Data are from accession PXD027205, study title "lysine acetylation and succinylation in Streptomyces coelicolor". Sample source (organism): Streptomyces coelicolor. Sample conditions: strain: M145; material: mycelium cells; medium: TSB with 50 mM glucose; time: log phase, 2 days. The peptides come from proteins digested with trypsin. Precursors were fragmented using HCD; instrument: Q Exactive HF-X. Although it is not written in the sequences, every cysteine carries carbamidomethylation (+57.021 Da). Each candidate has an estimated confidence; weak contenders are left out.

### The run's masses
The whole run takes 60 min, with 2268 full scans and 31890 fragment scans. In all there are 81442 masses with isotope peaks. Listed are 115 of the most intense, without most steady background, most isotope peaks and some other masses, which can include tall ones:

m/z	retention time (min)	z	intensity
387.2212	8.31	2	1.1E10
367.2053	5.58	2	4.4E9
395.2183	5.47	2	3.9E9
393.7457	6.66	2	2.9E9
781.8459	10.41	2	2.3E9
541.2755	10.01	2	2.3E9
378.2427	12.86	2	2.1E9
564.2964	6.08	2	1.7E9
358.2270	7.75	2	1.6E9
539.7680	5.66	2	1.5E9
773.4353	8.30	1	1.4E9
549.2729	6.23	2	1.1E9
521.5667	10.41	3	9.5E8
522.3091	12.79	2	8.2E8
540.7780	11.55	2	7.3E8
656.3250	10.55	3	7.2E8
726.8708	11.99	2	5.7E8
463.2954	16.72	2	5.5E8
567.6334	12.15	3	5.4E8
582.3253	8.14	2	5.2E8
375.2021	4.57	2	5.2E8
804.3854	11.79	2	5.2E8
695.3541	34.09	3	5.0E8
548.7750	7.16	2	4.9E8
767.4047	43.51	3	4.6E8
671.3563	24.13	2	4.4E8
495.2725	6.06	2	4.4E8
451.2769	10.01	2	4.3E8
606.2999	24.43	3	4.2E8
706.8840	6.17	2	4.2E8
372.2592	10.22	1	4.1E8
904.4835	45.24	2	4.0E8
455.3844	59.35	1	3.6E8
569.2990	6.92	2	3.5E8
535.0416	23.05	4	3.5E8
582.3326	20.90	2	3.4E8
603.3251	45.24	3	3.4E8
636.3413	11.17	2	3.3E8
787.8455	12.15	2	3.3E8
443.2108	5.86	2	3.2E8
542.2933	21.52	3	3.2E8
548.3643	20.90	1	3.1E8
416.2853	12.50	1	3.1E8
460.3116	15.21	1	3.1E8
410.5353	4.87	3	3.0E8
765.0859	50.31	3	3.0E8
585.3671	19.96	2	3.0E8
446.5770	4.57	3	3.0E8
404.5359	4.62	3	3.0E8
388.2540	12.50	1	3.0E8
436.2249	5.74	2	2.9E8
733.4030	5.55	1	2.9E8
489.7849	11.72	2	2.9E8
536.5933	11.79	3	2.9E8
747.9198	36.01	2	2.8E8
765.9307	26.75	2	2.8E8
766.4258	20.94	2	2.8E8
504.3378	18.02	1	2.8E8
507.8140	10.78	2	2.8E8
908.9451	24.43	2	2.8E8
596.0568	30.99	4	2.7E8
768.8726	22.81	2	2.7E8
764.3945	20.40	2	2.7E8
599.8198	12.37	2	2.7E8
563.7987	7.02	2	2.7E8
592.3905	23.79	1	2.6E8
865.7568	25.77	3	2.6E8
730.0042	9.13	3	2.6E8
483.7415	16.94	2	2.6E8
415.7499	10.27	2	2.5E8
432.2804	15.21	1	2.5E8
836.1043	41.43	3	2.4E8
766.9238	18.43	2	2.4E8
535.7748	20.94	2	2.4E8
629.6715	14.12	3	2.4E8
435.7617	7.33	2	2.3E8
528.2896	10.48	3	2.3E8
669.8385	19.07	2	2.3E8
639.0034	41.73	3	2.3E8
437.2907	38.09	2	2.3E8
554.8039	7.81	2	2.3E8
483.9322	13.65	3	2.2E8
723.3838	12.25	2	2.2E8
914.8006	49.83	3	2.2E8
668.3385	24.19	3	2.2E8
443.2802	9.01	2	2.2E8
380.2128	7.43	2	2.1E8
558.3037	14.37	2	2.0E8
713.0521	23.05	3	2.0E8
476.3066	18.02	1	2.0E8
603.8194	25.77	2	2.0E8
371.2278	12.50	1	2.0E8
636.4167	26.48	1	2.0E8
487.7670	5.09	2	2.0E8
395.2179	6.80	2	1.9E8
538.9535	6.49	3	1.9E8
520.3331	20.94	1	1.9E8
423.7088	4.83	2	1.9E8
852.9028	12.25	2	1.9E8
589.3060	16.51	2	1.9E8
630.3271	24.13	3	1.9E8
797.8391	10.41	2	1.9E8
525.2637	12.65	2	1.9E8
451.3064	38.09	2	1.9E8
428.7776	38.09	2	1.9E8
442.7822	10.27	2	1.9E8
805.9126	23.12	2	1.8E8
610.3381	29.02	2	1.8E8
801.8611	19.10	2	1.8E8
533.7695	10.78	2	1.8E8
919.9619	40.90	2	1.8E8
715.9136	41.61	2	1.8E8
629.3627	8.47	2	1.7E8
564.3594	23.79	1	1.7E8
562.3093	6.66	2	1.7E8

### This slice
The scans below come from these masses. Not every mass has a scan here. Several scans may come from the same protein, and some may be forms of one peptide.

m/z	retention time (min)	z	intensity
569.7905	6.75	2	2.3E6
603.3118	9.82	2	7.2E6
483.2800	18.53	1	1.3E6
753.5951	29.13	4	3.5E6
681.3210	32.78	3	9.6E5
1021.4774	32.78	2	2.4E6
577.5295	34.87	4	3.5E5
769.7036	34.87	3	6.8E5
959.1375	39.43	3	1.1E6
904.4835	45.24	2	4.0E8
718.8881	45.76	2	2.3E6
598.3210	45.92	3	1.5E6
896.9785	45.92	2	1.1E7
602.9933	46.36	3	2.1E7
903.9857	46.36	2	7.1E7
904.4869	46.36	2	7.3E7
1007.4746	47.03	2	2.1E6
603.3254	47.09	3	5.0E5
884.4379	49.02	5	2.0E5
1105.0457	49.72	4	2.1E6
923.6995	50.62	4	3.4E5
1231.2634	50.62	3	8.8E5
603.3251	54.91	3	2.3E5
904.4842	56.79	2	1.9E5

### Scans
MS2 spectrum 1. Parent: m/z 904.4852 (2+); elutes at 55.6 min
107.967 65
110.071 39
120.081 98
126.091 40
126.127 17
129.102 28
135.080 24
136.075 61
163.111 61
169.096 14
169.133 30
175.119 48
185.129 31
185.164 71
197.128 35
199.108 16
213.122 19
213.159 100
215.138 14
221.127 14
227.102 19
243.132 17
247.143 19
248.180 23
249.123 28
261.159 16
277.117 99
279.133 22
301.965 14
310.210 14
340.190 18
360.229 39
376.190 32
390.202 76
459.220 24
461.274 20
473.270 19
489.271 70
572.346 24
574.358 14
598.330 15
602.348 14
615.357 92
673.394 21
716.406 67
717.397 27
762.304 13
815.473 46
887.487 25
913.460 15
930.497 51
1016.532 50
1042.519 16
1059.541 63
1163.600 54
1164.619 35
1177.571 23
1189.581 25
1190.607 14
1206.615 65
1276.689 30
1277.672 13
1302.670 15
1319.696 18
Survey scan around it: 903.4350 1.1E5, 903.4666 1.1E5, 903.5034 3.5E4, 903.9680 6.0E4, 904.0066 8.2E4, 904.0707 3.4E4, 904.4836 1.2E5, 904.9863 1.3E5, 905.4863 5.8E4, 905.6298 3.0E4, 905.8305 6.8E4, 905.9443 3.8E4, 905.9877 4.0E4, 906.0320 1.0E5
Top candidate: IVFELFEDVTPK(carb)TAR
Reliability: 90%
From: Peptidyl-prolyl cis-trans isomerase (cypH, Q93J09)
Annotation: 213.159 [b2], 277.117 [internal-FE], 120.081 [imm. F], 615.357 [y5], 390.202 [internal-FEL], 185.164 [a2], 489.271 [b4], 716.406 [y6], 1206.615 [y10], 1059.541 [y9], 930.497 [y8], 175.119 [y1], 815.473 [y7], 360.229 [b3], 376.190 [internal-VFE], 249.123 [internal-FE-CO], 1189.581 [y10-NH3], 461.274 [a4], 247.143 [internal-VF], 1319.696 [y11], 243.132 [internal-EL], 1042.519 [y9-NH3], 261.159 [internal-LF], 199.108 [internal-TP], 1302.670 [y11-NH3], 598.330 [y5-NH3], 602.348 [b5], 215.138 [internal-EL-CO], 574.358 [a5]

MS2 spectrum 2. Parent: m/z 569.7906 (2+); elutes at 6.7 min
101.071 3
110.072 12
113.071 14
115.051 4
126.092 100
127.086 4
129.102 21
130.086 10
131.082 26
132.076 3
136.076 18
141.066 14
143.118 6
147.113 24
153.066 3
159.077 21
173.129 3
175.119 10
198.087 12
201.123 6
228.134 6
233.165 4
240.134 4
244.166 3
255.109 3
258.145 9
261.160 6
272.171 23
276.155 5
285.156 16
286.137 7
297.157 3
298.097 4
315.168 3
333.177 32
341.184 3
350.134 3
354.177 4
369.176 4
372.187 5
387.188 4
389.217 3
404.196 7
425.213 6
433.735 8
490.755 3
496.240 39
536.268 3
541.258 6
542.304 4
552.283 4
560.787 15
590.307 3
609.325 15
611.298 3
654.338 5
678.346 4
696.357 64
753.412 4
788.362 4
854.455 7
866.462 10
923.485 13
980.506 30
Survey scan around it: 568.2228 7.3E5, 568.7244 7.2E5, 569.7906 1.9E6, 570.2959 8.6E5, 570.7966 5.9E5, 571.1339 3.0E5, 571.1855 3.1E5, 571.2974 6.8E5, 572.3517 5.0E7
Top candidate: GTGGK(ac)SIYGEK
Reliability: 99%
From: Peptidyl-prolyl cis-trans isomerase (cypH, Q93J09)
Annotation: 126.092 [imm. K(ac)-NH3], 696.357 [y6], 496.240 [y4], 333.177 [y3], 980.506 [y9], 131.082 [a2], 147.113 [y1], 129.102 [y1-H2O], 159.077 [b2], 136.076 [imm. Y], 285.156 [internal-GGK(ac)], 609.325 [y5], 560.787 [precursor-H2O++], 141.066 [b2-H2O], 923.485 [y8], 198.087 [b3-H2O], 130.086 [y1-NH3], 866.462 [y7], 258.145 [y2-H2O], 433.735 [y7++], 143.118 [imm. K(ac)], 425.213 [b5-H2O], 201.123 [internal-SI], 228.134 [internal-GK(ac)], 276.155 [y2], 372.187 [internal-GGK(ac)S], 115.051 [internal-GG], 678.346 [y6-H2O], 173.129 [internal-SI-CO], 350.134 [internal-YGE], 315.168 [y3-H2O], 490.755 [y9++], 255.109 [b4-H2O]

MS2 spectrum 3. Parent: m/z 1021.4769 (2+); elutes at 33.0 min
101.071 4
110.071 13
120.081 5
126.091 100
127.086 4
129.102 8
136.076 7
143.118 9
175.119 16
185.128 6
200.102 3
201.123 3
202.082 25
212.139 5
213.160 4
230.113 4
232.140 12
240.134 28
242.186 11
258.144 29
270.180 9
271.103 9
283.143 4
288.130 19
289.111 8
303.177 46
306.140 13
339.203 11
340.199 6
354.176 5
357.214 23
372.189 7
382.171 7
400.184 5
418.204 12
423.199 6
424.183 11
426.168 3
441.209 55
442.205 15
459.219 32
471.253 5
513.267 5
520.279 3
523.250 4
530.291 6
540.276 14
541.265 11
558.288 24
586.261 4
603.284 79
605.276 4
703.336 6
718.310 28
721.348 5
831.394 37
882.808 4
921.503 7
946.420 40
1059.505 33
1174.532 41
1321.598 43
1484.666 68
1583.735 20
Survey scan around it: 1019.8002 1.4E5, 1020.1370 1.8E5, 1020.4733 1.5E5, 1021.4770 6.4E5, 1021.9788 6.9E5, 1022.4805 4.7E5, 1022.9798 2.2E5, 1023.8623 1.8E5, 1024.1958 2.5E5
Top candidate: SNSK(ac)VYFDIDIDGQDAGR
Reliability: 99%
From: Peptidyl-prolyl cis-trans isomerase (cypH, Q93J09)
Annotation: 126.091 [imm. K(ac)-NH3], 603.284 [y6], 1484.666 [y13], 441.209 [b4-H2O], 303.177 [y3], 1321.598 [y12], 1174.532 [y11], 946.420 [y9], 831.394 [y8], 1059.505 [y10], 459.219 [b4], 258.144 [internal-SK(ac)], 718.310 [y7], 240.134 [internal-SK(ac)-H2O], 202.082 [b2], 558.288 [b5], 357.214 [internal-SK(ac)V], 1583.735 [y14], 175.119 [y1], 540.276 [b5-H2O], 232.140 [y2], 418.204 [y4], 541.265 [b5-NH3], 339.203 [internal-SK(ac)V-H2O], 242.186 [internal-K(ac)V-CO], 270.180 [internal-K(ac)V], 271.103 [b3-H2O], 143.118 [imm. K(ac)], 289.111 [b3], 136.076 [imm. Y], 372.189 [internal-NSK(ac)], 530.291 [a5], 703.336 [b6-H2O], 120.081 [imm. F], 354.176 [internal-NSK(ac)-H2O], 721.348 [b6], 471.253 [internal-NSK(ac)V], 101.071 [imm. Q], 586.261 [y6-NH3], 520.279 [internal-SK(ac)VY], 426.168 [internal-YFD]

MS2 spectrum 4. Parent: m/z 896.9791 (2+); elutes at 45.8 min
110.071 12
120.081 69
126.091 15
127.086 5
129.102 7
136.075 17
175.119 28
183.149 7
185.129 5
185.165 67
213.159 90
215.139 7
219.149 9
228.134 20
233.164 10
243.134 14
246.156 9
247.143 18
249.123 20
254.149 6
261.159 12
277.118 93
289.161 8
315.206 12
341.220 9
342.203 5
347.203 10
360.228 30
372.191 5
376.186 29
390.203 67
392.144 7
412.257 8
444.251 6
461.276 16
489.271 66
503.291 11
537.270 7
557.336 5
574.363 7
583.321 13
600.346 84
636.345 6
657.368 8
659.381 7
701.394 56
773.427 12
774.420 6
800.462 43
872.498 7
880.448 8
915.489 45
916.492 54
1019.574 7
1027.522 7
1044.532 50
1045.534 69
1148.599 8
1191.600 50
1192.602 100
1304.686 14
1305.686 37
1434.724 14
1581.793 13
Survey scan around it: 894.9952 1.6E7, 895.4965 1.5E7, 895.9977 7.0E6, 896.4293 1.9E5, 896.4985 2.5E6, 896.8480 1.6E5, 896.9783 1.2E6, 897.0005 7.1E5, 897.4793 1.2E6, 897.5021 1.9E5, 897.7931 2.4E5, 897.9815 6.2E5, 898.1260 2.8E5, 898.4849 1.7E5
Compared with scan 1, the neutral mass is about 15.01 Da lighter. The peaks in common include that scan's b2, b3, b4 and y1. Shifted by that mass: scan 1's y5 to 600.346, y6 to 701.394, y7 to 800.462, y8 to 915.489, y9 to 1044.532.
Top candidate: IVFELFEDVTPK(fo)TAR
Reliability: 90%
From: Peptidyl-prolyl cis-trans isomerase (cypH, Q93J09)
Annotation: 277.118 [internal-FE], 213.159 [b2], 600.346 [y5], 120.081 [imm. F], 390.203 [internal-FEL], 185.165 [a2], 489.271 [b4], 701.394 [y6], 1044.532 [y9], 1191.600 [y10], 915.489 [y8], 800.462 [y7], 360.228 [b3], 376.186 [internal-VFE], 175.119 [y1], 249.123 [internal-FE-CO], 247.143 [internal-VF], 461.276 [a4], 243.134 [internal-EL], 1304.686 [y11], 583.321 [y5-NH3], 261.159 [internal-LF], 503.291 [y4], 233.164 [internal-LF-CO], 347.203 [y3], 246.156 [y2], 219.149 [internal-VF-CO], 537.270 [internal-FELF], 392.144 [internal-FED], 215.139 [internal-EL-CO], 254.149 [internal-PK(fo)], 372.191 [internal-FEL-H2O]

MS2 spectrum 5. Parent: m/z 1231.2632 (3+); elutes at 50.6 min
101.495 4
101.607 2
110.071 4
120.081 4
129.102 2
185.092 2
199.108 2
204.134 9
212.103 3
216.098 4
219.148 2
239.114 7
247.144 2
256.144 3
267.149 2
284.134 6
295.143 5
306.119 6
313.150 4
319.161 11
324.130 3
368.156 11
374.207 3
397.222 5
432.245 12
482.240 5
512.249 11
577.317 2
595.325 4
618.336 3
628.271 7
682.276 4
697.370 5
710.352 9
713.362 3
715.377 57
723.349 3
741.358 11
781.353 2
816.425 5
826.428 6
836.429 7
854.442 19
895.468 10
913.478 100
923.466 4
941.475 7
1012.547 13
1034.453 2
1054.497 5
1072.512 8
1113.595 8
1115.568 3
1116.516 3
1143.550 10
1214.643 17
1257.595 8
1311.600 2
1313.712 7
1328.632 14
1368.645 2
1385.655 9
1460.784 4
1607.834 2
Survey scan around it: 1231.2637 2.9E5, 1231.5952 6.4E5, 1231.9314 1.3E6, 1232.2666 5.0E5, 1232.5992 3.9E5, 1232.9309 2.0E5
Top candidate: HTEPYLLSMANAGPNTN(deam)GSQFFVTTVPTPWLDGK
Reliability: 75%
Close rivals: HTEPYLLSMANAGPN(deam)TNGSQFFVTTVPTPWLDGK, probability 15%
From: Peptidyl-prolyl cis-trans isomerase (cypH, Q93J09)
Annotation, assuming the first: 913.478 [y8], 715.377 [y6], 854.442 [b7], 1214.643 [y11], 1328.632 [b12], 1012.547 [y9], 432.245 [y4], 741.358 [b6], 319.161 [y3], 368.156 [b3], 512.249 [internal-PWLD], 895.468 [y8-H2O], 1143.550 [b10], 1385.655 [b13], 204.134 [y2], 710.352 [internal-PTPWLD], 1113.595 [y10], 1257.595 [b11], 1072.512 [b9], 628.271 [b5], 239.114 [b2], 836.429 [b7-H2O], 941.475 [b8], 1313.712 [y12], 697.370 [y6-H2O], 816.425 [y7], 1054.497 [b9-H2O], 397.222 [internal-PWL], 482.240 [internal-PTPW], 295.143 [internal-FF], 595.325 [internal-PTPWL], 923.466 [b8-H2O], 120.081 [imm. F], 110.071 [imm. H], 1460.784 [y13], 313.150 [internal-PNT], 216.098 [internal-NT], 713.362 [a6], 723.349 [b6-H2O], 374.207 [internal-PYL], 1116.516 [b21++], 212.103 [internal-PN], 1034.453 [b20-NH3++], 1607.834 [y14], 1311.600 [b12-NH3], 129.102 [y1-H2O], 247.144 [internal-FV], 267.149 [internal-FF-CO], 199.108 [internal-PT], 219.148 [internal-FV-CO]

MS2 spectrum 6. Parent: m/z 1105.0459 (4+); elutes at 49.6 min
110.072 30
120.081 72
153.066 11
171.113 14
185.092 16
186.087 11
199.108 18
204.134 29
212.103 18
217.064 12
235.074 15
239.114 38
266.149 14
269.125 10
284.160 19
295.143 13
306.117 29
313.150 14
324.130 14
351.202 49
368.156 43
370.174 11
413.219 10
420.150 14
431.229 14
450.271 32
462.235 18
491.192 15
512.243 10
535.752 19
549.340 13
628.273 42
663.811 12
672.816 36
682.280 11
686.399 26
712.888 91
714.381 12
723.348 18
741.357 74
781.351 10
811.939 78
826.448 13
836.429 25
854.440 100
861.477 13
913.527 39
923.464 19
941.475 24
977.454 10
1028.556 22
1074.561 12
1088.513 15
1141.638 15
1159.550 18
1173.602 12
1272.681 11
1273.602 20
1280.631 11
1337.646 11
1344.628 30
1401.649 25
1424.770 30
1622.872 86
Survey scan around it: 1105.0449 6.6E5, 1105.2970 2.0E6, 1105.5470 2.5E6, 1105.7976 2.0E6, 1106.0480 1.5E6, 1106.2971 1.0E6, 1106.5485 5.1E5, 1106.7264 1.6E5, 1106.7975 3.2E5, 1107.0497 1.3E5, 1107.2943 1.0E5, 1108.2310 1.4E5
Top candidate: HTEPYLLSM(ox)ANAGPNTN(deam)GSQFFVTTVPTPWLDGK(ac)HVVFGK
Reliability: 70%
Close rivals: HTEPYLLSM(ox)ANAGPN(deam)TNGSQFFVTTVPTPWLDGK(ac)HVVFGK, probability 15%
From: Peptidyl-prolyl cis-trans isomerase (cypH, Q93J09)
Annotation, assuming the first: 854.440 [b7], 712.888 [y12++], 1622.872 [y14], 811.939 [y14++], 741.357 [b6], 120.081 [imm. F], 351.202 [y3], 368.156 [b3], 628.273 [b5], 913.527 [y8], 239.114 [b2], 672.816 [b12++], 450.271 [y4], 1344.628 [b12], 110.072 [imm. H], 1424.770 [y12], 204.134 [y2], 686.399 [y6], 836.429 [b7-H2O], 1401.649 [b13], 941.475 [b8], 1028.556 [y9], 923.464 [b8-H2O], 535.752 [b9-H2O++], 212.103 [internal-PN], 1159.550 [b10], 723.348 [b6-H2O], 462.235 [b8-H2O++], 199.108 [internal-PT], 1088.513 [b9], 1141.638 [y10], 235.074 [internal-SM(ox)], 313.150 [internal-PNT], 171.113 [internal-PT-CO], 826.448 [a7], 295.143 [internal-FF], 549.340 [y5], 861.477 [y15++], 217.064 [internal-SM(ox)-H2O], 663.811 [b12-H2O++], 1280.631 [b12-CH4SO], 370.174 [internal-GPNT], 186.087 [internal-AN], 1337.646 [b13-CH4SO], 269.125 [internal-GPN]

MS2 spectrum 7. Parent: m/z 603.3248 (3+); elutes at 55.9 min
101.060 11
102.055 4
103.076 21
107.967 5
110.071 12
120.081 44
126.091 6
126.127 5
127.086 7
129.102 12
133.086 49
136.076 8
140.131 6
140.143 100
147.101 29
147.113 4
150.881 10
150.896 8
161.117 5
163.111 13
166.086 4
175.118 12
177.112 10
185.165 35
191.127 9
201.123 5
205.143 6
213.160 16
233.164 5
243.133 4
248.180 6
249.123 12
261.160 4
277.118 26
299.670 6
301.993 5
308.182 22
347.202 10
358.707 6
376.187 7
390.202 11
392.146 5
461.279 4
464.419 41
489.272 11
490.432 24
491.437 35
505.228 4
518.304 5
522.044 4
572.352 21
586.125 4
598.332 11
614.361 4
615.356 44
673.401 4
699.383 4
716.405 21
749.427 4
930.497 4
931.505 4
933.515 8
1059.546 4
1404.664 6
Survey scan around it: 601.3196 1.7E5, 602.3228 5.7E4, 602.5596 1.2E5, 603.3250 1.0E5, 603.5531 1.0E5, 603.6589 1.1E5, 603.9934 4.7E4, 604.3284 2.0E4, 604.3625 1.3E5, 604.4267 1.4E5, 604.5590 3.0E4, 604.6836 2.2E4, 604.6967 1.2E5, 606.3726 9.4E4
Same neutral mass as scan 1, in a different charge state and at about the same time. The peaks in common include that scan's b2, b4, y1, y5, y6, y8 and y9.
Top candidate: IVFELFEDVTPK(carb)TAR
Reliability: 90%
From: Peptidyl-prolyl cis-trans isomerase (cypH, Q93J09)
Annotation: 120.081 [imm. F], 615.356 [y5], 185.165 [a2], 308.182 [y5++], 716.405 [y6], 213.160 [b2], 175.118 [y1], 489.272 [b4], 598.332 [y5-NH3], 390.202 [internal-FEL], 347.202 [y3], 376.187 [internal-VFE], 299.670 [y5-NH3++], 358.707 [y6++], 392.146 [internal-FED], 518.304 [y4], 699.383 [y6-NH3], 505.228 [internal-LFED], 102.055 [imm. E], 749.427 [b6], 931.505 [y8 isotope], 1059.546 [y9], 930.497 [y8], 461.279 [a4]

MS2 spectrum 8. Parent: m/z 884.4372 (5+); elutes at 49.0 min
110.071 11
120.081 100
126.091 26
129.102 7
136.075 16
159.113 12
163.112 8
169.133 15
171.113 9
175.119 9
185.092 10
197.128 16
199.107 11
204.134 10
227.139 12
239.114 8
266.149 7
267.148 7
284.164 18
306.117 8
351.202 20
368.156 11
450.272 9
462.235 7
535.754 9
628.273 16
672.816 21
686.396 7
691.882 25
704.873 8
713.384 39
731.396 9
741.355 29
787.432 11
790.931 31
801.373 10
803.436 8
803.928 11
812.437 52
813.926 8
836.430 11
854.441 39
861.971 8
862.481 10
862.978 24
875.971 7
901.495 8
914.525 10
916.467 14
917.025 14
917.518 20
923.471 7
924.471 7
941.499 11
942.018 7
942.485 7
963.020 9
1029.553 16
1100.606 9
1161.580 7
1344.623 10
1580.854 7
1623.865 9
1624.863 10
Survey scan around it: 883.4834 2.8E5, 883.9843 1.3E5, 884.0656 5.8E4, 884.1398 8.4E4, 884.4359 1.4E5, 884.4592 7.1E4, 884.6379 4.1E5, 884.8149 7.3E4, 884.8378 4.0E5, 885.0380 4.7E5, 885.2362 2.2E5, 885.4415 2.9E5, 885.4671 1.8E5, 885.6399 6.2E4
Top candidate: HTEPYLLSM(ox)ANAGPNTN(deam)GSQFFVTTVPTPWLDGK(ac)HVVFGK with an M+1 precursor
Reliability: 70%
Close rivals: HTEPYLLSM(ox)ANAGPN(deam)TNGSQFFVTTVPTPWLDGK(ac)HVVFGK with an M+1 precursor, probability 15%
From: Peptidyl-prolyl cis-trans isomerase (cypH, Q93J09)
Annotation, assuming the first: 120.081 [imm. F], 854.441 [b7], 741.355 [b6], 126.091 [imm. K(ac)-NH3], 672.816 [b12++], 351.202 [y3], 628.273 [b5], 136.075 [imm. Y], 110.071 [imm. H], 368.156 [b3], 836.430 [b7-H2O], 204.134 [y2], 1344.623 [b12], 450.272 [y4], 535.754 [b9-H2O++], 239.114 [b2], 686.396 [y6], 462.235 [b8-H2O++], 129.102 [y1-H2O]

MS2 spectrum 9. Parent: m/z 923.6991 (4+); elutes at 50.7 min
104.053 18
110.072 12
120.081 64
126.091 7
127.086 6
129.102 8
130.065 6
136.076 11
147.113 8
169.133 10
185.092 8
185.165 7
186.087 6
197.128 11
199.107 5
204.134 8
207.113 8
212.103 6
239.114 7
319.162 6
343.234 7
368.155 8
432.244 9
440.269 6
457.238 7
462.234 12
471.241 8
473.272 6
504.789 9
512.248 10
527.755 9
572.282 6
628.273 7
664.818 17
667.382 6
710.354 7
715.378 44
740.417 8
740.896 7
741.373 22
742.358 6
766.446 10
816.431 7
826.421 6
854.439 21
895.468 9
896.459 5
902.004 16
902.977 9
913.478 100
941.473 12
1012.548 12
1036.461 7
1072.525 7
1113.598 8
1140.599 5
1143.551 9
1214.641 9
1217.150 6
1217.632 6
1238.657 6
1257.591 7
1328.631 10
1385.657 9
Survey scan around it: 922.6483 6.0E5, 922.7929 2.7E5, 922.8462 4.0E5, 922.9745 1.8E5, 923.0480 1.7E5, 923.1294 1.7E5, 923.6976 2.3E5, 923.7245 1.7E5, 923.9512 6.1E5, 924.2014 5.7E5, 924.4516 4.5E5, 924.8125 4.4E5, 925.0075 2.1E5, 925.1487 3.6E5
Top candidate: HTEPYLLSMANAGPNTN(deam)GSQFFVTTVPTPWLDGK
Reliability: 70%
Close rivals: HTEPYLLSMANAGPN(deam)TNGSQFFVTTVPTPWLDGK, probability 15%
From: Peptidyl-prolyl cis-trans isomerase (cypH, Q93J09)
Annotation, assuming the first: 913.478 [y8], 120.081 [imm. F], 715.378 [y6], 854.439 [b7], 104.053 [imm. M], 664.818 [b12++], 1012.548 [y9], 941.473 [b8], 110.072 [imm. H], 462.234 [b8-H2O++], 197.128 [internal-VP], 136.076 [imm. Y], 512.248 [internal-PWLD], 169.133 [internal-VP-CO], 1328.631 [b12], 432.244 [y4], 1214.641 [y11], 1385.657 [b13], 895.468 [y8-H2O], 527.755 [b9-H2O++], 1143.551 [b10], 902.977 [y16-H2O++], 1113.598 [y10], 471.241 [b8++], 204.134 [y2], 129.102 [y1-H2O], 368.155 [b3], 147.113 [y1], 628.273 [b5], 1072.525 [b9], 457.238 [y8++], 1257.591 [b11], 710.354 [internal-PTPWLD], 816.431 [y7], 239.114 [b2], 572.282 [b10++], 319.162 [y3], 212.103 [internal-PN], 186.087 [internal-AN], 199.107 [internal-PT], 896.459 [y8-NH3]

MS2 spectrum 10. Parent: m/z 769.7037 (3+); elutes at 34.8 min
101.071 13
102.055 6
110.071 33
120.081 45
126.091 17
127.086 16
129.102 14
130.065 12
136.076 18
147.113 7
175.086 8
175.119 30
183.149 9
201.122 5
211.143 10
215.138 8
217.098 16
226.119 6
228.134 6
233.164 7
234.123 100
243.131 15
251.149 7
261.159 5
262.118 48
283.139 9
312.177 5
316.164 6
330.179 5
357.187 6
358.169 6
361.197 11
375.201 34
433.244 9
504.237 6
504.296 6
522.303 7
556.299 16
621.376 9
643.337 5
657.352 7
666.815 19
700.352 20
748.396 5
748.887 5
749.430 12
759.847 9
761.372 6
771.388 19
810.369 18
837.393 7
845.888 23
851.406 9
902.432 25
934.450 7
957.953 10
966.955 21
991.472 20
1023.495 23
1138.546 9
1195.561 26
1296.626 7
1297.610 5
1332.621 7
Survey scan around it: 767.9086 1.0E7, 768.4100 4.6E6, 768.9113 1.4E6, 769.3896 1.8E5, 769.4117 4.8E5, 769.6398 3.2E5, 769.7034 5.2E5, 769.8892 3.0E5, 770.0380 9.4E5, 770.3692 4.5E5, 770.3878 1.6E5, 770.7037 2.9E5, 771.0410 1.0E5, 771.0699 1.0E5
Top candidate: NFLELATGEHGFGYAGSPFHR
Reliability: 99%
From: Peptidyl-prolyl cis-trans isomerase (cypH, Q93J09)
Annotation: 234.123 [a2], 262.118 [b2], 120.081 [imm. F], 375.201 [b3], 110.071 [imm. H], 175.119 [y1], 1195.561 [y11], 902.432 [y17++], 1023.495 [y19++], 845.888 [y16++], 966.955 [y18++], 700.352 [y6], 991.472 [y9], 666.815 [y12++], 771.388 [y7], 810.369 [y15++], 136.076 [imm. Y], 556.299 [y4], 243.131 [internal-LE], 957.953 [y18-H2O++], 1138.546 [y10], 759.847 [y14++], 215.138 [internal-LE-CO], 1332.621 [y12], 934.450 [y8], 233.164 [internal-FL-CO], 357.187 [b3-H2O], 102.055 [imm. E], 261.159 [internal-FL], 312.177 [y2]

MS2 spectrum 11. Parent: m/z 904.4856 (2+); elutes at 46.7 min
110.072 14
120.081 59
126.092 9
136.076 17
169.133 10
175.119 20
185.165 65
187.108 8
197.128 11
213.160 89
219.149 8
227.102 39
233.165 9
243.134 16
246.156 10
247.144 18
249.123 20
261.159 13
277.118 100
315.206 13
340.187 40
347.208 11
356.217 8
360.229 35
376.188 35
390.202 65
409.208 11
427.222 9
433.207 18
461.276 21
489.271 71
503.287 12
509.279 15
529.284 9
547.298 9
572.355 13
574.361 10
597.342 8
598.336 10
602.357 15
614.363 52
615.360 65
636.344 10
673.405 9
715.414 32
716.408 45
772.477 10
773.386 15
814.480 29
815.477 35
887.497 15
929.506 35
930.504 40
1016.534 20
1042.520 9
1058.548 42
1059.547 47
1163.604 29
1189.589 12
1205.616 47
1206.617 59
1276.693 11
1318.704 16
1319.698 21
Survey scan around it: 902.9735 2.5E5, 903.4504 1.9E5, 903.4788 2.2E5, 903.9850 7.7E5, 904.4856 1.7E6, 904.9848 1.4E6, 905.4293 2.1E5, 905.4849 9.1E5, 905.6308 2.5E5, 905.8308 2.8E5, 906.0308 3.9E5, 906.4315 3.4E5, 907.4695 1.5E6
Top candidate: IVFELFEDVTPK(ac)TAR with an M+1 precursor
Reliability: 99%
From: Peptidyl-prolyl cis-trans isomerase (cypH, Q93J09)
Annotation: 213.160 [b2], 489.271 [b4], 390.202 [internal-FEL], 185.165 [a2], 1206.617 [y10 isotope], 120.081 [imm. F], 614.363 [y5], 1059.547 [y9 isotope], 1205.616 [y10], 1058.548 [y9], 930.504 [y8 isotope], 815.477 [y7 isotope], 929.506 [y8], 376.188 [internal-VFE], 360.229 [b3], 715.414 [y6], 814.480 [y7], 461.276 [a4], 1319.698 [y11 isotope], 175.119 [y1], 1318.704 [y11], 602.357 [b5], 347.208 [y3], 574.361 [a5], 246.156 [y2], 126.092 [imm. K(ac)-NH3], 597.342 [y5-NH3]

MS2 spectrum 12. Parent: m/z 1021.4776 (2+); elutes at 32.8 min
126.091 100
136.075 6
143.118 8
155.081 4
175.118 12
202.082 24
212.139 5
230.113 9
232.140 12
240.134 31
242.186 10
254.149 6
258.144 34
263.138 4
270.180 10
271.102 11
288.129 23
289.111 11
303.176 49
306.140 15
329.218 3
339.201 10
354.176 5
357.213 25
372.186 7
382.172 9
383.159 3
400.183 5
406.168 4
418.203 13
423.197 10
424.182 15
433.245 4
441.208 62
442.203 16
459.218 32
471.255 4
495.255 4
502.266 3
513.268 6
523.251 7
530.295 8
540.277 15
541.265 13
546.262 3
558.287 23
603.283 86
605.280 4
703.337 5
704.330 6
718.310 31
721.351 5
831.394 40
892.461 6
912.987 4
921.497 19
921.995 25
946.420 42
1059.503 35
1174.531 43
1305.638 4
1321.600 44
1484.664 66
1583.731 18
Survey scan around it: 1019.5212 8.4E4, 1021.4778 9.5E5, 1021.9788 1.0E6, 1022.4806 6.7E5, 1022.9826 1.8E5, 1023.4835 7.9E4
Same precursor as scan 3 and at about the same time. Recurring here: scan 3's y7, y8, y9, y10, y11, y12, y13 and y14.
Top candidate: SNSK(ac)VYFDIDIDGQDAGR
Reliability: 99%
From: Peptidyl-prolyl cis-trans isomerase (cypH, Q93J09)
Annotation: 126.091 [imm. K(ac)-NH3], 603.283 [y6], 1484.664 [y13], 441.208 [b4-H2O], 303.176 [y3], 1321.600 [y12], 1174.531 [y11], 946.420 [y9], 831.394 [y8], 1059.503 [y10], 258.144 [internal-SK(ac)], 459.218 [b4], 718.310 [y7], 240.134 [internal-SK(ac)-H2O], 357.213 [internal-SK(ac)V], 202.082 [b2], 558.287 [b5], 1583.731 [y14], 540.277 [b5-H2O], 418.203 [y4], 541.265 [b5-NH3], 175.118 [y1], 232.140 [y2], 289.111 [b3], 271.102 [b3-H2O], 339.201 [internal-SK(ac)V-H2O], 270.180 [internal-K(ac)V], 242.186 [internal-K(ac)V-CO], 143.118 [imm. K(ac)], 530.295 [a5], 372.186 [internal-NSK(ac)], 704.330 [b6-NH3], 136.075 [imm. Y], 721.351 [b6], 703.337 [b6-H2O], 354.176 [internal-NSK(ac)-H2O], 471.255 [internal-NSK(ac)V], 433.245 [internal-K(ac)VY], 263.138 [internal-VY], 546.262 [y5]

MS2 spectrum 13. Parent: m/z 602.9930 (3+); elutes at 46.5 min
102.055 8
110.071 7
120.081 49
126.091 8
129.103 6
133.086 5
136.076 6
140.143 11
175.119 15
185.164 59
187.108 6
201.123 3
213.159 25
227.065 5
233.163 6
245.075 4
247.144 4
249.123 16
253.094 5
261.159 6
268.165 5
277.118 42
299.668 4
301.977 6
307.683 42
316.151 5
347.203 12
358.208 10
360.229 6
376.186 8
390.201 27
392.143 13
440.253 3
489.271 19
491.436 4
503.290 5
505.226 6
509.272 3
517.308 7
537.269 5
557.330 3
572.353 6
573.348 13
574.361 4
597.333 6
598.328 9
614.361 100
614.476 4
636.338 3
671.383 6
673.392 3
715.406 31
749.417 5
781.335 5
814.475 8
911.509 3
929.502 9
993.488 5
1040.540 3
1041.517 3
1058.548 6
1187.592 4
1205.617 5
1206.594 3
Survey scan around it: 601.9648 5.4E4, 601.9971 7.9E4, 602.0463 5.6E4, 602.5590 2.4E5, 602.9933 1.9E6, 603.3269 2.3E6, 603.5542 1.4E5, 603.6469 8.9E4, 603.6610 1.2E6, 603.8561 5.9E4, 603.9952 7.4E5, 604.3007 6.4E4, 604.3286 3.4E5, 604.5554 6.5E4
Relative to scan 7, this peptide measures about 1.00 Da lighter. Recurring here: scan 7's b2, b4, b6, y1 and y3. Shifted by that mass, divided by the ion's charge: scan 7's y4 to 517.308, y5 to 614.361, y5++ to 307.683, y6 to 715.406, y6++ to 358.208.
Top candidate: IVFELFEDVTPK(ac)TAR
Reliability: 99%
From: Peptidyl-prolyl cis-trans isomerase (cypH, Q93J09)
Annotation: 614.361 [y5], 185.164 [a2], 120.081 [imm. F], 277.118 [internal-FE], 307.683 [y5++], 715.406 [y6], 390.201 [internal-FEL], 213.159 [b2], 489.271 [b4], 249.123 [internal-FE-CO], 175.119 [y1], 392.143 [internal-FED], 347.203 [y3], 358.208 [y6++], 929.502 [y8], 126.091 [imm. K(ac)-NH3], 376.186 [internal-VFE], 814.475 [y7], 102.055 [imm. E], 517.308 [y4], 360.229 [b3], 233.163 [internal-LF-CO], 261.159 [internal-LF], 1058.548 [y9], 505.226 [internal-LFED], 597.333 [y5-NH3], 993.488 [b8], 268.165 [internal-PK(ac)], 316.151 [internal-DVT], 1205.617 [y10], 227.065 [internal-ED-H2O], 749.417 [b6], 537.269 [internal-FELF], 247.144 [internal-VF], 1187.592 [y10-H2O], 245.075 [internal-ED], 201.123 [internal-VT], 1040.540 [y9-H2O], 440.253 [internal-PK(ac)TA], 1041.517 [y9-NH3]

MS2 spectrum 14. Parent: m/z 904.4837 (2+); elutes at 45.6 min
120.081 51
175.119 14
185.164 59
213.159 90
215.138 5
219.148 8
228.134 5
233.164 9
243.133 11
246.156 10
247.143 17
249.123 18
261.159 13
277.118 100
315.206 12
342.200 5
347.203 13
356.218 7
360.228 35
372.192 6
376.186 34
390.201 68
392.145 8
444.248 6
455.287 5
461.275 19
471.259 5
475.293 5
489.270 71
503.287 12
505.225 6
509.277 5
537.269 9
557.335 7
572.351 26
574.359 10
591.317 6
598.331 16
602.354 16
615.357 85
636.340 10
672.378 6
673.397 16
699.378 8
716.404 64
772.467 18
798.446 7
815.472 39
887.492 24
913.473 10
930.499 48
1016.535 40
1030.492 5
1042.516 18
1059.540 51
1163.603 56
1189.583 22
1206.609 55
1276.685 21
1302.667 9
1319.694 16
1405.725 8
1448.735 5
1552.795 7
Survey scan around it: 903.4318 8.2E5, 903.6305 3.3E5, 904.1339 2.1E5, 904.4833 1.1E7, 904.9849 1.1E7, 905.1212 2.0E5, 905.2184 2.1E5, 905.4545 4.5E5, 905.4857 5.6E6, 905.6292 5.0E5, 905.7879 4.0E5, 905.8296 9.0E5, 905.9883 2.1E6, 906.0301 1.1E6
Top candidate: unidentified

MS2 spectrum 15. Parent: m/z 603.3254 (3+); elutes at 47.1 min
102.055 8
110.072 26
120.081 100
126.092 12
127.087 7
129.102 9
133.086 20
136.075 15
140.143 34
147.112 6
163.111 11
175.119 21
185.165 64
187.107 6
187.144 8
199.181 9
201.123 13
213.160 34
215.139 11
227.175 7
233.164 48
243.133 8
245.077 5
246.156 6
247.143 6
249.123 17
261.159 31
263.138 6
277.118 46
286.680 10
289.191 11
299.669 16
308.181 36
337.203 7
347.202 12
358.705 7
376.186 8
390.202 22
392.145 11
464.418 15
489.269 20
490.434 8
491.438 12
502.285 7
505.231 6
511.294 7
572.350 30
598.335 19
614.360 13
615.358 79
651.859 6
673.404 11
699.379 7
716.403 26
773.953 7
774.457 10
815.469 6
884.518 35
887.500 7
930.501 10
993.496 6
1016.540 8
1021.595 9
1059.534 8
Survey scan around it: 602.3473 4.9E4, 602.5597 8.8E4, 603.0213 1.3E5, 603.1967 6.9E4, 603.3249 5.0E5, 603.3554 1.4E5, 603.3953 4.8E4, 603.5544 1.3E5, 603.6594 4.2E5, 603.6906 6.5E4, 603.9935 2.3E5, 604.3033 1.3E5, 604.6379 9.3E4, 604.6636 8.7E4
Same neutral mass as scan 1, in a different charge state, but 9 min earlier. The peaks in common include scan 1's b2, b4, y1, y5, y6, y7, y8 and y9.
Top candidate: IVFELFEDVTPK(carb)TAR
Reliability: 90%
From: Peptidyl-prolyl cis-trans isomerase (cypH, Q93J09)
Annotation: 120.081 [imm. F], 615.358 [y5], 185.165 [a2], 233.164 [internal-LF-CO], 277.118 [internal-FE], 308.181 [y5++], 213.160 [b2], 261.159 [internal-LF], 716.403 [y6], 390.202 [internal-FEL], 175.119 [y1], 489.269 [b4], 598.335 [y5-NH3], 249.123 [internal-FE-CO], 299.669 [y5-NH3++], 201.123 [internal-VT], 347.202 [y3], 215.139 [internal-EL-CO], 392.145 [internal-FED], 930.501 [y8], 102.055 [imm. E], 243.133 [internal-EL], 1059.534 [y9], 376.186 [internal-VFE], 358.705 [y6++], 699.379 [y6-NH3], 993.496 [b8], 815.469 [y7], 505.231 [internal-LFED], 246.156 [y2], 247.143 [internal-VF], 245.077 [internal-ED]

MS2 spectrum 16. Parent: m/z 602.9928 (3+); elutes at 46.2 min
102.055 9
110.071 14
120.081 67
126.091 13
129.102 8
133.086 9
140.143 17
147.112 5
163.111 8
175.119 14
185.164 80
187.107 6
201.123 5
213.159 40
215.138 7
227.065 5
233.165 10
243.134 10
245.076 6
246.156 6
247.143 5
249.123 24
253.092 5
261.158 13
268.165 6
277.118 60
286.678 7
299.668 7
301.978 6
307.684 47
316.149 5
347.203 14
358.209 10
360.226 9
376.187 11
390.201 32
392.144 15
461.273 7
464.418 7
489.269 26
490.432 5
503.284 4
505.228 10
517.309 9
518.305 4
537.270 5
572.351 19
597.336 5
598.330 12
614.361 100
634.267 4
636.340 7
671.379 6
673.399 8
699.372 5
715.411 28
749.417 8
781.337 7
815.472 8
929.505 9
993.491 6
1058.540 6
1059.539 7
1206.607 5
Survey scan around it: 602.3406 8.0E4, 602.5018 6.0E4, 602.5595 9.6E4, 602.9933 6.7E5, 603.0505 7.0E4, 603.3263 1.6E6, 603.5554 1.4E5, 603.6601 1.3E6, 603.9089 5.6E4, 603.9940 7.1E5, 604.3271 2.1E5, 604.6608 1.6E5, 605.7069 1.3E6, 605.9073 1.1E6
The same precursor as scan 13 and at about the same time. Recurring here: scan 13's y3, y4, y5, y5++, y6, y6++, y8 and y9.
Top candidate: IVFELFEDVTPK(ac)TAR
Reliability: 99%
From: Peptidyl-prolyl cis-trans isomerase (cypH, Q93J09)
Annotation: 614.361 [y5], 185.164 [a2], 120.081 [imm. F], 277.118 [internal-FE], 307.684 [y5++], 213.159 [b2], 390.201 [internal-FEL], 715.411 [y6], 489.269 [b4], 249.123 [internal-FE-CO], 392.144 [internal-FED], 347.203 [y3], 175.119 [y1], 126.091 [imm. K(ac)-NH3], 261.158 [internal-LF], 376.187 [internal-VFE], 505.228 [internal-LFED], 243.134 [internal-EL], 358.209 [y6++], 233.165 [internal-LF-CO], 360.226 [b3], 929.505 [y8], 102.055 [imm. E], 517.309 [y4], 749.417 [b6], 461.273 [a4], 1059.539 [y9 isotope], 215.138 [internal-EL-CO], 246.156 [y2], 245.076 [internal-ED], 993.491 [b8], 1058.540 [y9], 268.165 [internal-PK(ac)], 597.336 [y5-NH3], 316.149 [internal-DVT], 201.123 [internal-VT], 227.065 [internal-ED-H2O], 247.143 [internal-VF], 537.270 [internal-FELF]

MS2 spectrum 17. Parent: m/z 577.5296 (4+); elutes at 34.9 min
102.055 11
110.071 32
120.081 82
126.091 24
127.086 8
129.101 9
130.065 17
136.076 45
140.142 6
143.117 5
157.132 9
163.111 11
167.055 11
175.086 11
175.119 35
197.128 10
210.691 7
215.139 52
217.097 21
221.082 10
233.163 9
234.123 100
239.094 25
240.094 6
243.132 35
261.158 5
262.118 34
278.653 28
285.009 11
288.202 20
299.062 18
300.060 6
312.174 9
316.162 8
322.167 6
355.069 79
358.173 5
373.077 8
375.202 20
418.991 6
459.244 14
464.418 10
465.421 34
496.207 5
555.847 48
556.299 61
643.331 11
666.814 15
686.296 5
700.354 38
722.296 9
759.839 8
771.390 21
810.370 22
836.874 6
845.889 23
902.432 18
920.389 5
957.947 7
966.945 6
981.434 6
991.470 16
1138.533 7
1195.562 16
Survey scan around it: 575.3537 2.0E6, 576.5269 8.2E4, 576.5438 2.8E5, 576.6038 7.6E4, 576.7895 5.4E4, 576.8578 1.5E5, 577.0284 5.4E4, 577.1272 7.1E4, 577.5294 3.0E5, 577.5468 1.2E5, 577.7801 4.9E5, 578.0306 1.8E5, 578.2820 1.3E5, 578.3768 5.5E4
The same neutral mass as scan 10, at another charge and at about the same time. Recurring here: scan 10's y10, y11, y12++, y14++, y15++, y16++, y17++ and y18++.
Top candidate: NFLELATGEHGFGYAGSPFHR
Reliability: 99%
From: Peptidyl-prolyl cis-trans isomerase (cypH, Q93J09)
Annotation: 234.123 [y6+++], 120.081 [imm. F], 556.299 [y4], 215.139 [internal-LE-CO], 136.076 [imm. Y], 700.354 [y6], 175.119 [y1], 243.132 [internal-LE], 262.118 [b2], 110.071 [imm. H], 278.653 [y4++], 845.889 [y16++], 810.370 [y15++], 771.390 [y7], 375.202 [b3], 902.432 [y17++], 991.470 [y9], 1195.562 [y11], 666.814 [y12++], 459.244 [y3], 643.331 [y5], 102.055 [imm. E], 312.174 [y2], 233.163 [internal-FL-CO], 759.839 [y14++], 957.947 [y18-H2O++], 1138.533 [y10], 966.945 [y18++], 836.874 [y16-H2O++], 322.167 [y5++], 358.173 [b3-NH3], 261.158 [internal-FL]

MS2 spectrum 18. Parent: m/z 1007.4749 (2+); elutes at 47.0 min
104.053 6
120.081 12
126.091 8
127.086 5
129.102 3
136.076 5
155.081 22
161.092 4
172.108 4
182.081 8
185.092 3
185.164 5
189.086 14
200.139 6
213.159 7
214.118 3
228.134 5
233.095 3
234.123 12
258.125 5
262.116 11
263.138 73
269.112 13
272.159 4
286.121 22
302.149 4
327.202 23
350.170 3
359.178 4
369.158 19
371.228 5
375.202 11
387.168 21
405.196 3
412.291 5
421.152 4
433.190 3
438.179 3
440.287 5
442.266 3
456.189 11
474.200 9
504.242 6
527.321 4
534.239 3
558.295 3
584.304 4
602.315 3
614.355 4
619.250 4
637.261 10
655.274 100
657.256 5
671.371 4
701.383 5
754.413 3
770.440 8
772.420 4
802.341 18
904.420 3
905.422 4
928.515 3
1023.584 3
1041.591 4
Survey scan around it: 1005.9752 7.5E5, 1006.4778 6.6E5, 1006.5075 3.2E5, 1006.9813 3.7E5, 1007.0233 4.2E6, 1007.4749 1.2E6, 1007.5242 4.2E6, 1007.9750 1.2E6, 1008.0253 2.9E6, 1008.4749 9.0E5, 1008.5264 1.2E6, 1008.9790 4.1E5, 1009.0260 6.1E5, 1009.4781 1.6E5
Top candidate: NFLELATGEHGFGYAGSPF
Reliability: 30%
From: Peptidyl-prolyl cis-trans isomerase (cypH, Q93J09), if the peptide is right
Annotation: 263.138 [y2], 120.081 [imm. F], 234.123 [a2], 262.116 [b2], 375.202 [b3], 504.242 [b4], 136.076 [imm. Y], 350.170 [y3]

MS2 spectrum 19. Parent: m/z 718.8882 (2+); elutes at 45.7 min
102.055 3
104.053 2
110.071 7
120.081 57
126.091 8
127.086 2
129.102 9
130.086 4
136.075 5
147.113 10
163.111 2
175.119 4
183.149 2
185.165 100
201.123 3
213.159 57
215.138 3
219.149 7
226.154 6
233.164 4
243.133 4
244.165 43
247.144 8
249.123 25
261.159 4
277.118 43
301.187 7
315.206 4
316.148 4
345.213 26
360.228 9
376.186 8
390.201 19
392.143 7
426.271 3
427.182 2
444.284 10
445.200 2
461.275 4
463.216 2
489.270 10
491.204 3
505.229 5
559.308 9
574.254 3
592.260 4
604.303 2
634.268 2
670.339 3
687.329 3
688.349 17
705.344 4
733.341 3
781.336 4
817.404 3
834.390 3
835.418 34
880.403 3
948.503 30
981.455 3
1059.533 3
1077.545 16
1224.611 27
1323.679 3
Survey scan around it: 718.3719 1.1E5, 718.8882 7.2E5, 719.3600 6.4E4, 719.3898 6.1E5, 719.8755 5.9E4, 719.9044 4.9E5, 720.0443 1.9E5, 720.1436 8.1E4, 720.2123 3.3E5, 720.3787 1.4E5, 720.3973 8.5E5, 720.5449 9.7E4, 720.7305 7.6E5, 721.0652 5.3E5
Relative to scan 4, this peptide measures about 356.18 Da lighter. The peaks in common include that scan's b2, b3 and b4. Shifted by that mass: scan 4's y4 to 147.113 (y1 here), y5 to 244.165 (y2 here), y6 to 345.213 (y3 here), y7 to 444.284 (y4 here), y8 to 559.308 (y5 here).
Top candidate: IVFELFEDVTPK
Reliability: 99%
From: Peptidyl-prolyl cis-trans isomerase (cypH, Q93J09)
Annotation: 185.165 [a2], 120.081 [imm. F], 213.159 [b2], 277.118 [internal-FE], 244.165 [y2], 835.418 [y7], 948.503 [y8], 1224.611 [y10], 345.213 [y3], 249.123 [internal-FE-CO], 390.201 [internal-FEL], 688.349 [y6], 1077.545 [y9], 489.270 [b4], 444.284 [y4], 147.113 [y1], 360.228 [b3], 559.308 [y5], 129.102 [y1-H2O], 376.186 [internal-VFE], 247.144 [internal-VF], 219.149 [internal-VF-CO], 392.143 [internal-FED], 226.154 [y2-H2O], 505.229 [internal-LFED], 130.086 [y1-NH3], 243.133 [internal-EL], 261.159 [internal-LF], 316.148 [internal-DVT], 461.275 [a4], 233.164 [internal-LF-CO], 1059.533 [y9-H2O], 426.271 [y4-H2O], 201.123 [internal-VT], 1323.679 [y11], 215.138 [internal-EL-CO], 102.055 [imm. E], 670.339 [y6-H2O], 817.404 [y7-H2O]

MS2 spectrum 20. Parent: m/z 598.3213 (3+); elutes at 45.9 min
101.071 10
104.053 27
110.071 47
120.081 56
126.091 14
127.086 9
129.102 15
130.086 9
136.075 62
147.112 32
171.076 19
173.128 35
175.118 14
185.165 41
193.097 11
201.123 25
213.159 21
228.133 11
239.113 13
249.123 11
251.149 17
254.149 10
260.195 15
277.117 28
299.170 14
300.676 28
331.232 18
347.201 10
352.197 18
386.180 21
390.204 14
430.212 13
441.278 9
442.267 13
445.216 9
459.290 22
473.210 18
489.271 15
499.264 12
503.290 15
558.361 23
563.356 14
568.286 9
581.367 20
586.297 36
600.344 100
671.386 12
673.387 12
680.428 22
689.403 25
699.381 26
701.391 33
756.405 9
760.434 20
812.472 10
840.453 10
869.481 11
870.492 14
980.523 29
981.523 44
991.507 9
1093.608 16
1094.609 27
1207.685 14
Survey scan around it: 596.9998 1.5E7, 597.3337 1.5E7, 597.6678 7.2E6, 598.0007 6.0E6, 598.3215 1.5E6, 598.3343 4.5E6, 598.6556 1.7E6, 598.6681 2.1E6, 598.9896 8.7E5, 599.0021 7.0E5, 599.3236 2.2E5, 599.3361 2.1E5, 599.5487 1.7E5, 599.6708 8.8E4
The same neutral mass as scan 4, at another charge and at about the same time. Recurring here: scan 4's b2, b4, y1, y3, y4, y5 and y6.
Top candidate: IVFELFEDVTPK(fo)TAR
Reliability: 90%
From: Peptidyl-prolyl cis-trans isomerase (cypH, Q93J09)
Annotation: 600.344 [y5], 120.081 [imm. F], 185.165 [a2], 701.391 [y6], 300.676 [y5++], 213.159 [b2], 489.271 [b4], 503.290 [y4], 175.118 [y1], 390.204 [internal-FEL], 347.201 [y3]

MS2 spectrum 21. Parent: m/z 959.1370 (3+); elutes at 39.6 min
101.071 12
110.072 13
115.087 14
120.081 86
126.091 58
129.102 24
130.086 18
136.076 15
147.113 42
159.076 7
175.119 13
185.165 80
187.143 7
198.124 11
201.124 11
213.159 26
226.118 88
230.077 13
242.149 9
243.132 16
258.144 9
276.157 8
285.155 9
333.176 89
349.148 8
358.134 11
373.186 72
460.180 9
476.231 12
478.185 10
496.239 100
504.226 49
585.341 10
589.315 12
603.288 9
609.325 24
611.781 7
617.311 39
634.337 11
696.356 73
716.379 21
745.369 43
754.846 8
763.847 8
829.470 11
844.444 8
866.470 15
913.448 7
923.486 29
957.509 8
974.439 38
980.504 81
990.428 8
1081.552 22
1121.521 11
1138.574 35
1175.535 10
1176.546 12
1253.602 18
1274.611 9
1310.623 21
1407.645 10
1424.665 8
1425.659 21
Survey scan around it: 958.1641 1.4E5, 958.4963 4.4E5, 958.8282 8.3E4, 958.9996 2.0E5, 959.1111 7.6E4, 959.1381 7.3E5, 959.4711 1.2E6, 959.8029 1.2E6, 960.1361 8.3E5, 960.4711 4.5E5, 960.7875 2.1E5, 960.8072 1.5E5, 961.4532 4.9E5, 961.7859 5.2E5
Top candidate: VIPQFM(ox)LQGGDFTNGN(deam)GTGGK(ac)SIYGEK with an M+1 precursor
Reliability: 90%
From: Peptidyl-prolyl cis-trans isomerase (cypH, Q93J09)
Annotation: 496.239 [y4], 333.176 [y3], 226.118 [internal-PQ], 120.081 [imm. F], 980.504 [y9], 185.165 [a2], 696.356 [y6], 373.186 [internal-PQF], 126.091 [imm. K(ac)-NH3], 147.113 [y1], 1138.574 [y11], 923.486 [y8], 213.159 [b2], 609.325 [y5], 129.102 [y1-H2O], 1081.552 [y10], 1425.659 [y14 isotope], 1310.623 [y13], 130.086 [y1-NH3], 1253.602 [y12], 136.076 [imm. Y], 866.470 [y7], 230.077 [internal-GGD], 101.071 [imm. Q], 198.124 [internal-PQ-CO], 358.134 [internal-QGGD], 201.124 [internal-SI], 1407.645 [y14-NH3], 585.341 [b5], 242.149 [internal-LQ], 258.144 [y2-H2O], 285.155 [internal-GGK(ac)], 754.846 [y15-NH3++], 1424.665 [y14], 276.157 [y2], 159.076 [internal-GT]

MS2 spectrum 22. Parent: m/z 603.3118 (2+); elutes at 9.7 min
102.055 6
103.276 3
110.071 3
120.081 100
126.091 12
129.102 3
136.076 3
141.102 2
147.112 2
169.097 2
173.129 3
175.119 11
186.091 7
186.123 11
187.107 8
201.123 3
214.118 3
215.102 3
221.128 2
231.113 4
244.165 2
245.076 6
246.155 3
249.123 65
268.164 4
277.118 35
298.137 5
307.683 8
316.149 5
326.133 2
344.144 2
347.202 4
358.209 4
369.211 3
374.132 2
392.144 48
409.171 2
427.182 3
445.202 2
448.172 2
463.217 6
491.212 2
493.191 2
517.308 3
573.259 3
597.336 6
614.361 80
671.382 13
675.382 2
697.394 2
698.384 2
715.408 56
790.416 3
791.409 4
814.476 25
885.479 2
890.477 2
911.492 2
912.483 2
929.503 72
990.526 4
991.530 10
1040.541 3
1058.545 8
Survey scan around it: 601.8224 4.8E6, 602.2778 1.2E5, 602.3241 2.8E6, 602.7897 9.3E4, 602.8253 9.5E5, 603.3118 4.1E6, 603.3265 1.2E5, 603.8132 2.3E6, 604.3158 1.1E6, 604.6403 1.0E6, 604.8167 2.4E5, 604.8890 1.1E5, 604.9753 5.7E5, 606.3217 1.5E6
Compared with scan 16, this peptide measures about 601.35 Da lighter. Shared peaks include that scan's y3, y4, y5, y5++, y6, y6++, y8 and y9. Moved by the same mass: scan 16's b8 to 392.144 (b3 here).
Top candidate: FEDVTPK(ac)TAR
Reliability: 99%
From: Peptidyl-prolyl cis-trans isomerase (cypH, Q93J09)
Annotation: 120.081 [imm. F], 614.361 [y5], 929.503 [y8], 249.123 [a2], 715.408 [y6], 392.144 [b3], 277.118 [b2], 814.476 [y7], 126.091 [imm. K(ac)-NH3], 175.119 [y1], 1058.545 [y9], 307.683 [y5++], 187.107 [internal-DV-CO], 245.076 [internal-ED], 463.217 [a4], 102.055 [imm. E], 597.336 [y5-NH3], 316.149 [internal-DVT], 298.137 [internal-DVT-H2O], 268.164 [internal-PK(ac)], 347.202 [y3], 358.209 [y6++], 1040.541 [y9-H2O], 246.155 [y2], 369.211 [internal-TPK(ac)], 201.123 [internal-VT], 215.102 [internal-DV], 517.308 [y4], 173.129 [internal-VT-CO], 912.483 [y8-NH3], 911.492 [y8-H2O], 698.384 [y6-NH3], 491.212 [b4], 374.132 [b3-H2O], 344.144 [internal-EDV], 697.394 [y6-H2O], 326.133 [internal-EDV-H2O]

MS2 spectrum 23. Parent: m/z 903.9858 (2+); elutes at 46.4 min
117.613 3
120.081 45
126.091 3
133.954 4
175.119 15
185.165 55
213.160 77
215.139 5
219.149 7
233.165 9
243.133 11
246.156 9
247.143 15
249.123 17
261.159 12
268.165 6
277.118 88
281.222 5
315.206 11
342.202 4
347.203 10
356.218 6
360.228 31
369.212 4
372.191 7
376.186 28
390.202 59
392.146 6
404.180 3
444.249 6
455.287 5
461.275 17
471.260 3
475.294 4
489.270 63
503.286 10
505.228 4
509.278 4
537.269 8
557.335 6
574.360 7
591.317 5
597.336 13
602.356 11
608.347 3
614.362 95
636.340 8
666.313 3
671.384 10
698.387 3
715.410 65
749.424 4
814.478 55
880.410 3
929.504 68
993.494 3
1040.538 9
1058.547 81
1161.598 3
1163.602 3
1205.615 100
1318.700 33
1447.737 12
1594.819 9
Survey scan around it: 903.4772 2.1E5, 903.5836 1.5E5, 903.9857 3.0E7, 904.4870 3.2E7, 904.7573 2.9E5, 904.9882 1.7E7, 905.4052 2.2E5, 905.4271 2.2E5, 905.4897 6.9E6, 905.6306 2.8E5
Same neutral mass as scan 13, at another charge and at about the same time. Recurring here: scan 13's y1, y3, y5, y6, y7, y8, y9 and y10.
Top candidate: IVFELFEDVTPK(ac)TAR
Reliability: 99%
From: Peptidyl-prolyl cis-trans isomerase (cypH, Q93J09)
Annotation: 1205.615 [y10], 614.362 [y5], 277.118 [internal-FE], 1058.547 [y9], 213.160 [b2], 929.504 [y8], 715.410 [y6], 489.270 [b4], 390.202 [internal-FEL], 814.478 [y7], 185.165 [a2], 120.081 [imm. F], 1318.700 [y11], 360.228 [b3], 376.186 [internal-VFE], 461.275 [a4], 249.123 [internal-FE-CO], 175.119 [y1], 247.143 [internal-VF], 597.336 [y5-NH3], 1447.737 [y12], 261.159 [internal-LF], 602.356 [b5], 243.133 [internal-EL], 347.203 [y3], 1040.538 [y9-H2O], 246.156 [y2], 1594.819 [y13], 233.165 [internal-LF-CO], 537.269 [internal-FELF], 574.360 [a5], 219.149 [internal-VF-CO], 372.191 [internal-FEL-H2O], 392.146 [internal-FED], 268.165 [internal-PK(ac)], 215.139 [internal-EL-CO], 505.228 [internal-LFED], 369.212 [internal-TPK(ac)], 749.424 [b6], 126.091 [imm. K(ac)-NH3], 993.494 [b8], 471.260 [b4-H2O], 698.387 [y6-NH3]

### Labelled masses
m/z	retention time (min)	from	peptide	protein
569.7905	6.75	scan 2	GTGGK(ac)SIYGEK	cypH
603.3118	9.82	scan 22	FEDVTPK(ac)TAR	cypH
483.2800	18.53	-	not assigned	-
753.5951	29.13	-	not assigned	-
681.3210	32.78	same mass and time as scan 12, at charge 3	SNSK(ac)VYFDIDIDGQDAGR	cypH
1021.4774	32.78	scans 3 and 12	SNSK(ac)VYFDIDIDGQDAGR	cypH
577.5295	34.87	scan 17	NFLELATGEHGFGYAGSPFHR	cypH
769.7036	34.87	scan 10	NFLELATGEHGFGYAGSPFHR	cypH
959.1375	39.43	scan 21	VIPQFM(ox)LQGGDFTNGN(deam)GTGGK(ac)SIYGEK with an M+1 precursor	cypH
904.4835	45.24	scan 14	not assigned	-
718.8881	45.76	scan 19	IVFELFEDVTPK	cypH
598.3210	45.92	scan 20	IVFELFEDVTPK(fo)TAR	cypH
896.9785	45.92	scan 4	IVFELFEDVTPK(fo)TAR	cypH
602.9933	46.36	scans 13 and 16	IVFELFEDVTPK(ac)TAR	cypH
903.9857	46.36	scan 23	IVFELFEDVTPK(ac)TAR	cypH
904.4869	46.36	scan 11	IVFELFEDVTPK(ac)TAR with an M+1 precursor	cypH
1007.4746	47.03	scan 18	NFLELATGEHGFGYAGSPF (only a guess)	cypH, if the peptide is right
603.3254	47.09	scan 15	IVFELFEDVTPK(carb)TAR	cypH
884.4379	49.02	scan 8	HTEPYLLSM(ox)ANAGPNTN(deam)GSQFFVTTVPTPWLDGK(ac)HVVFGK with an M+1 precursor (uncertain)	cypH
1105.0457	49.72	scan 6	HTEPYLLSM(ox)ANAGPNTN(deam)GSQFFVTTVPTPWLDGK(ac)HVVFGK (uncertain)	cypH
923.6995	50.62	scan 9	HTEPYLLSMANAGPNTN(deam)GSQFFVTTVPTPWLDGK (uncertain)	cypH
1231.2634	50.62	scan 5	HTEPYLLSMANAGPNTN(deam)GSQFFVTTVPTPWLDGK (uncertain)	cypH
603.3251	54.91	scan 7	IVFELFEDVTPK(carb)TAR	cypH
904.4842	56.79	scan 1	IVFELFEDVTPK(carb)TAR	cypH

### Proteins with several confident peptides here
- Scans 1, 2, 3, 4, 5, 6, 7, 8, 9, 10, 11, 12, 13, 15, 16, 17, 19, 20, 21, 22 and 23: 9 peptides of Peptidyl-prolyl cis-trans isomerase (cypH, Q93J09). These scans cover residues 2-82 and 92-131 of its 165 residues. Scan 18 may belong here too.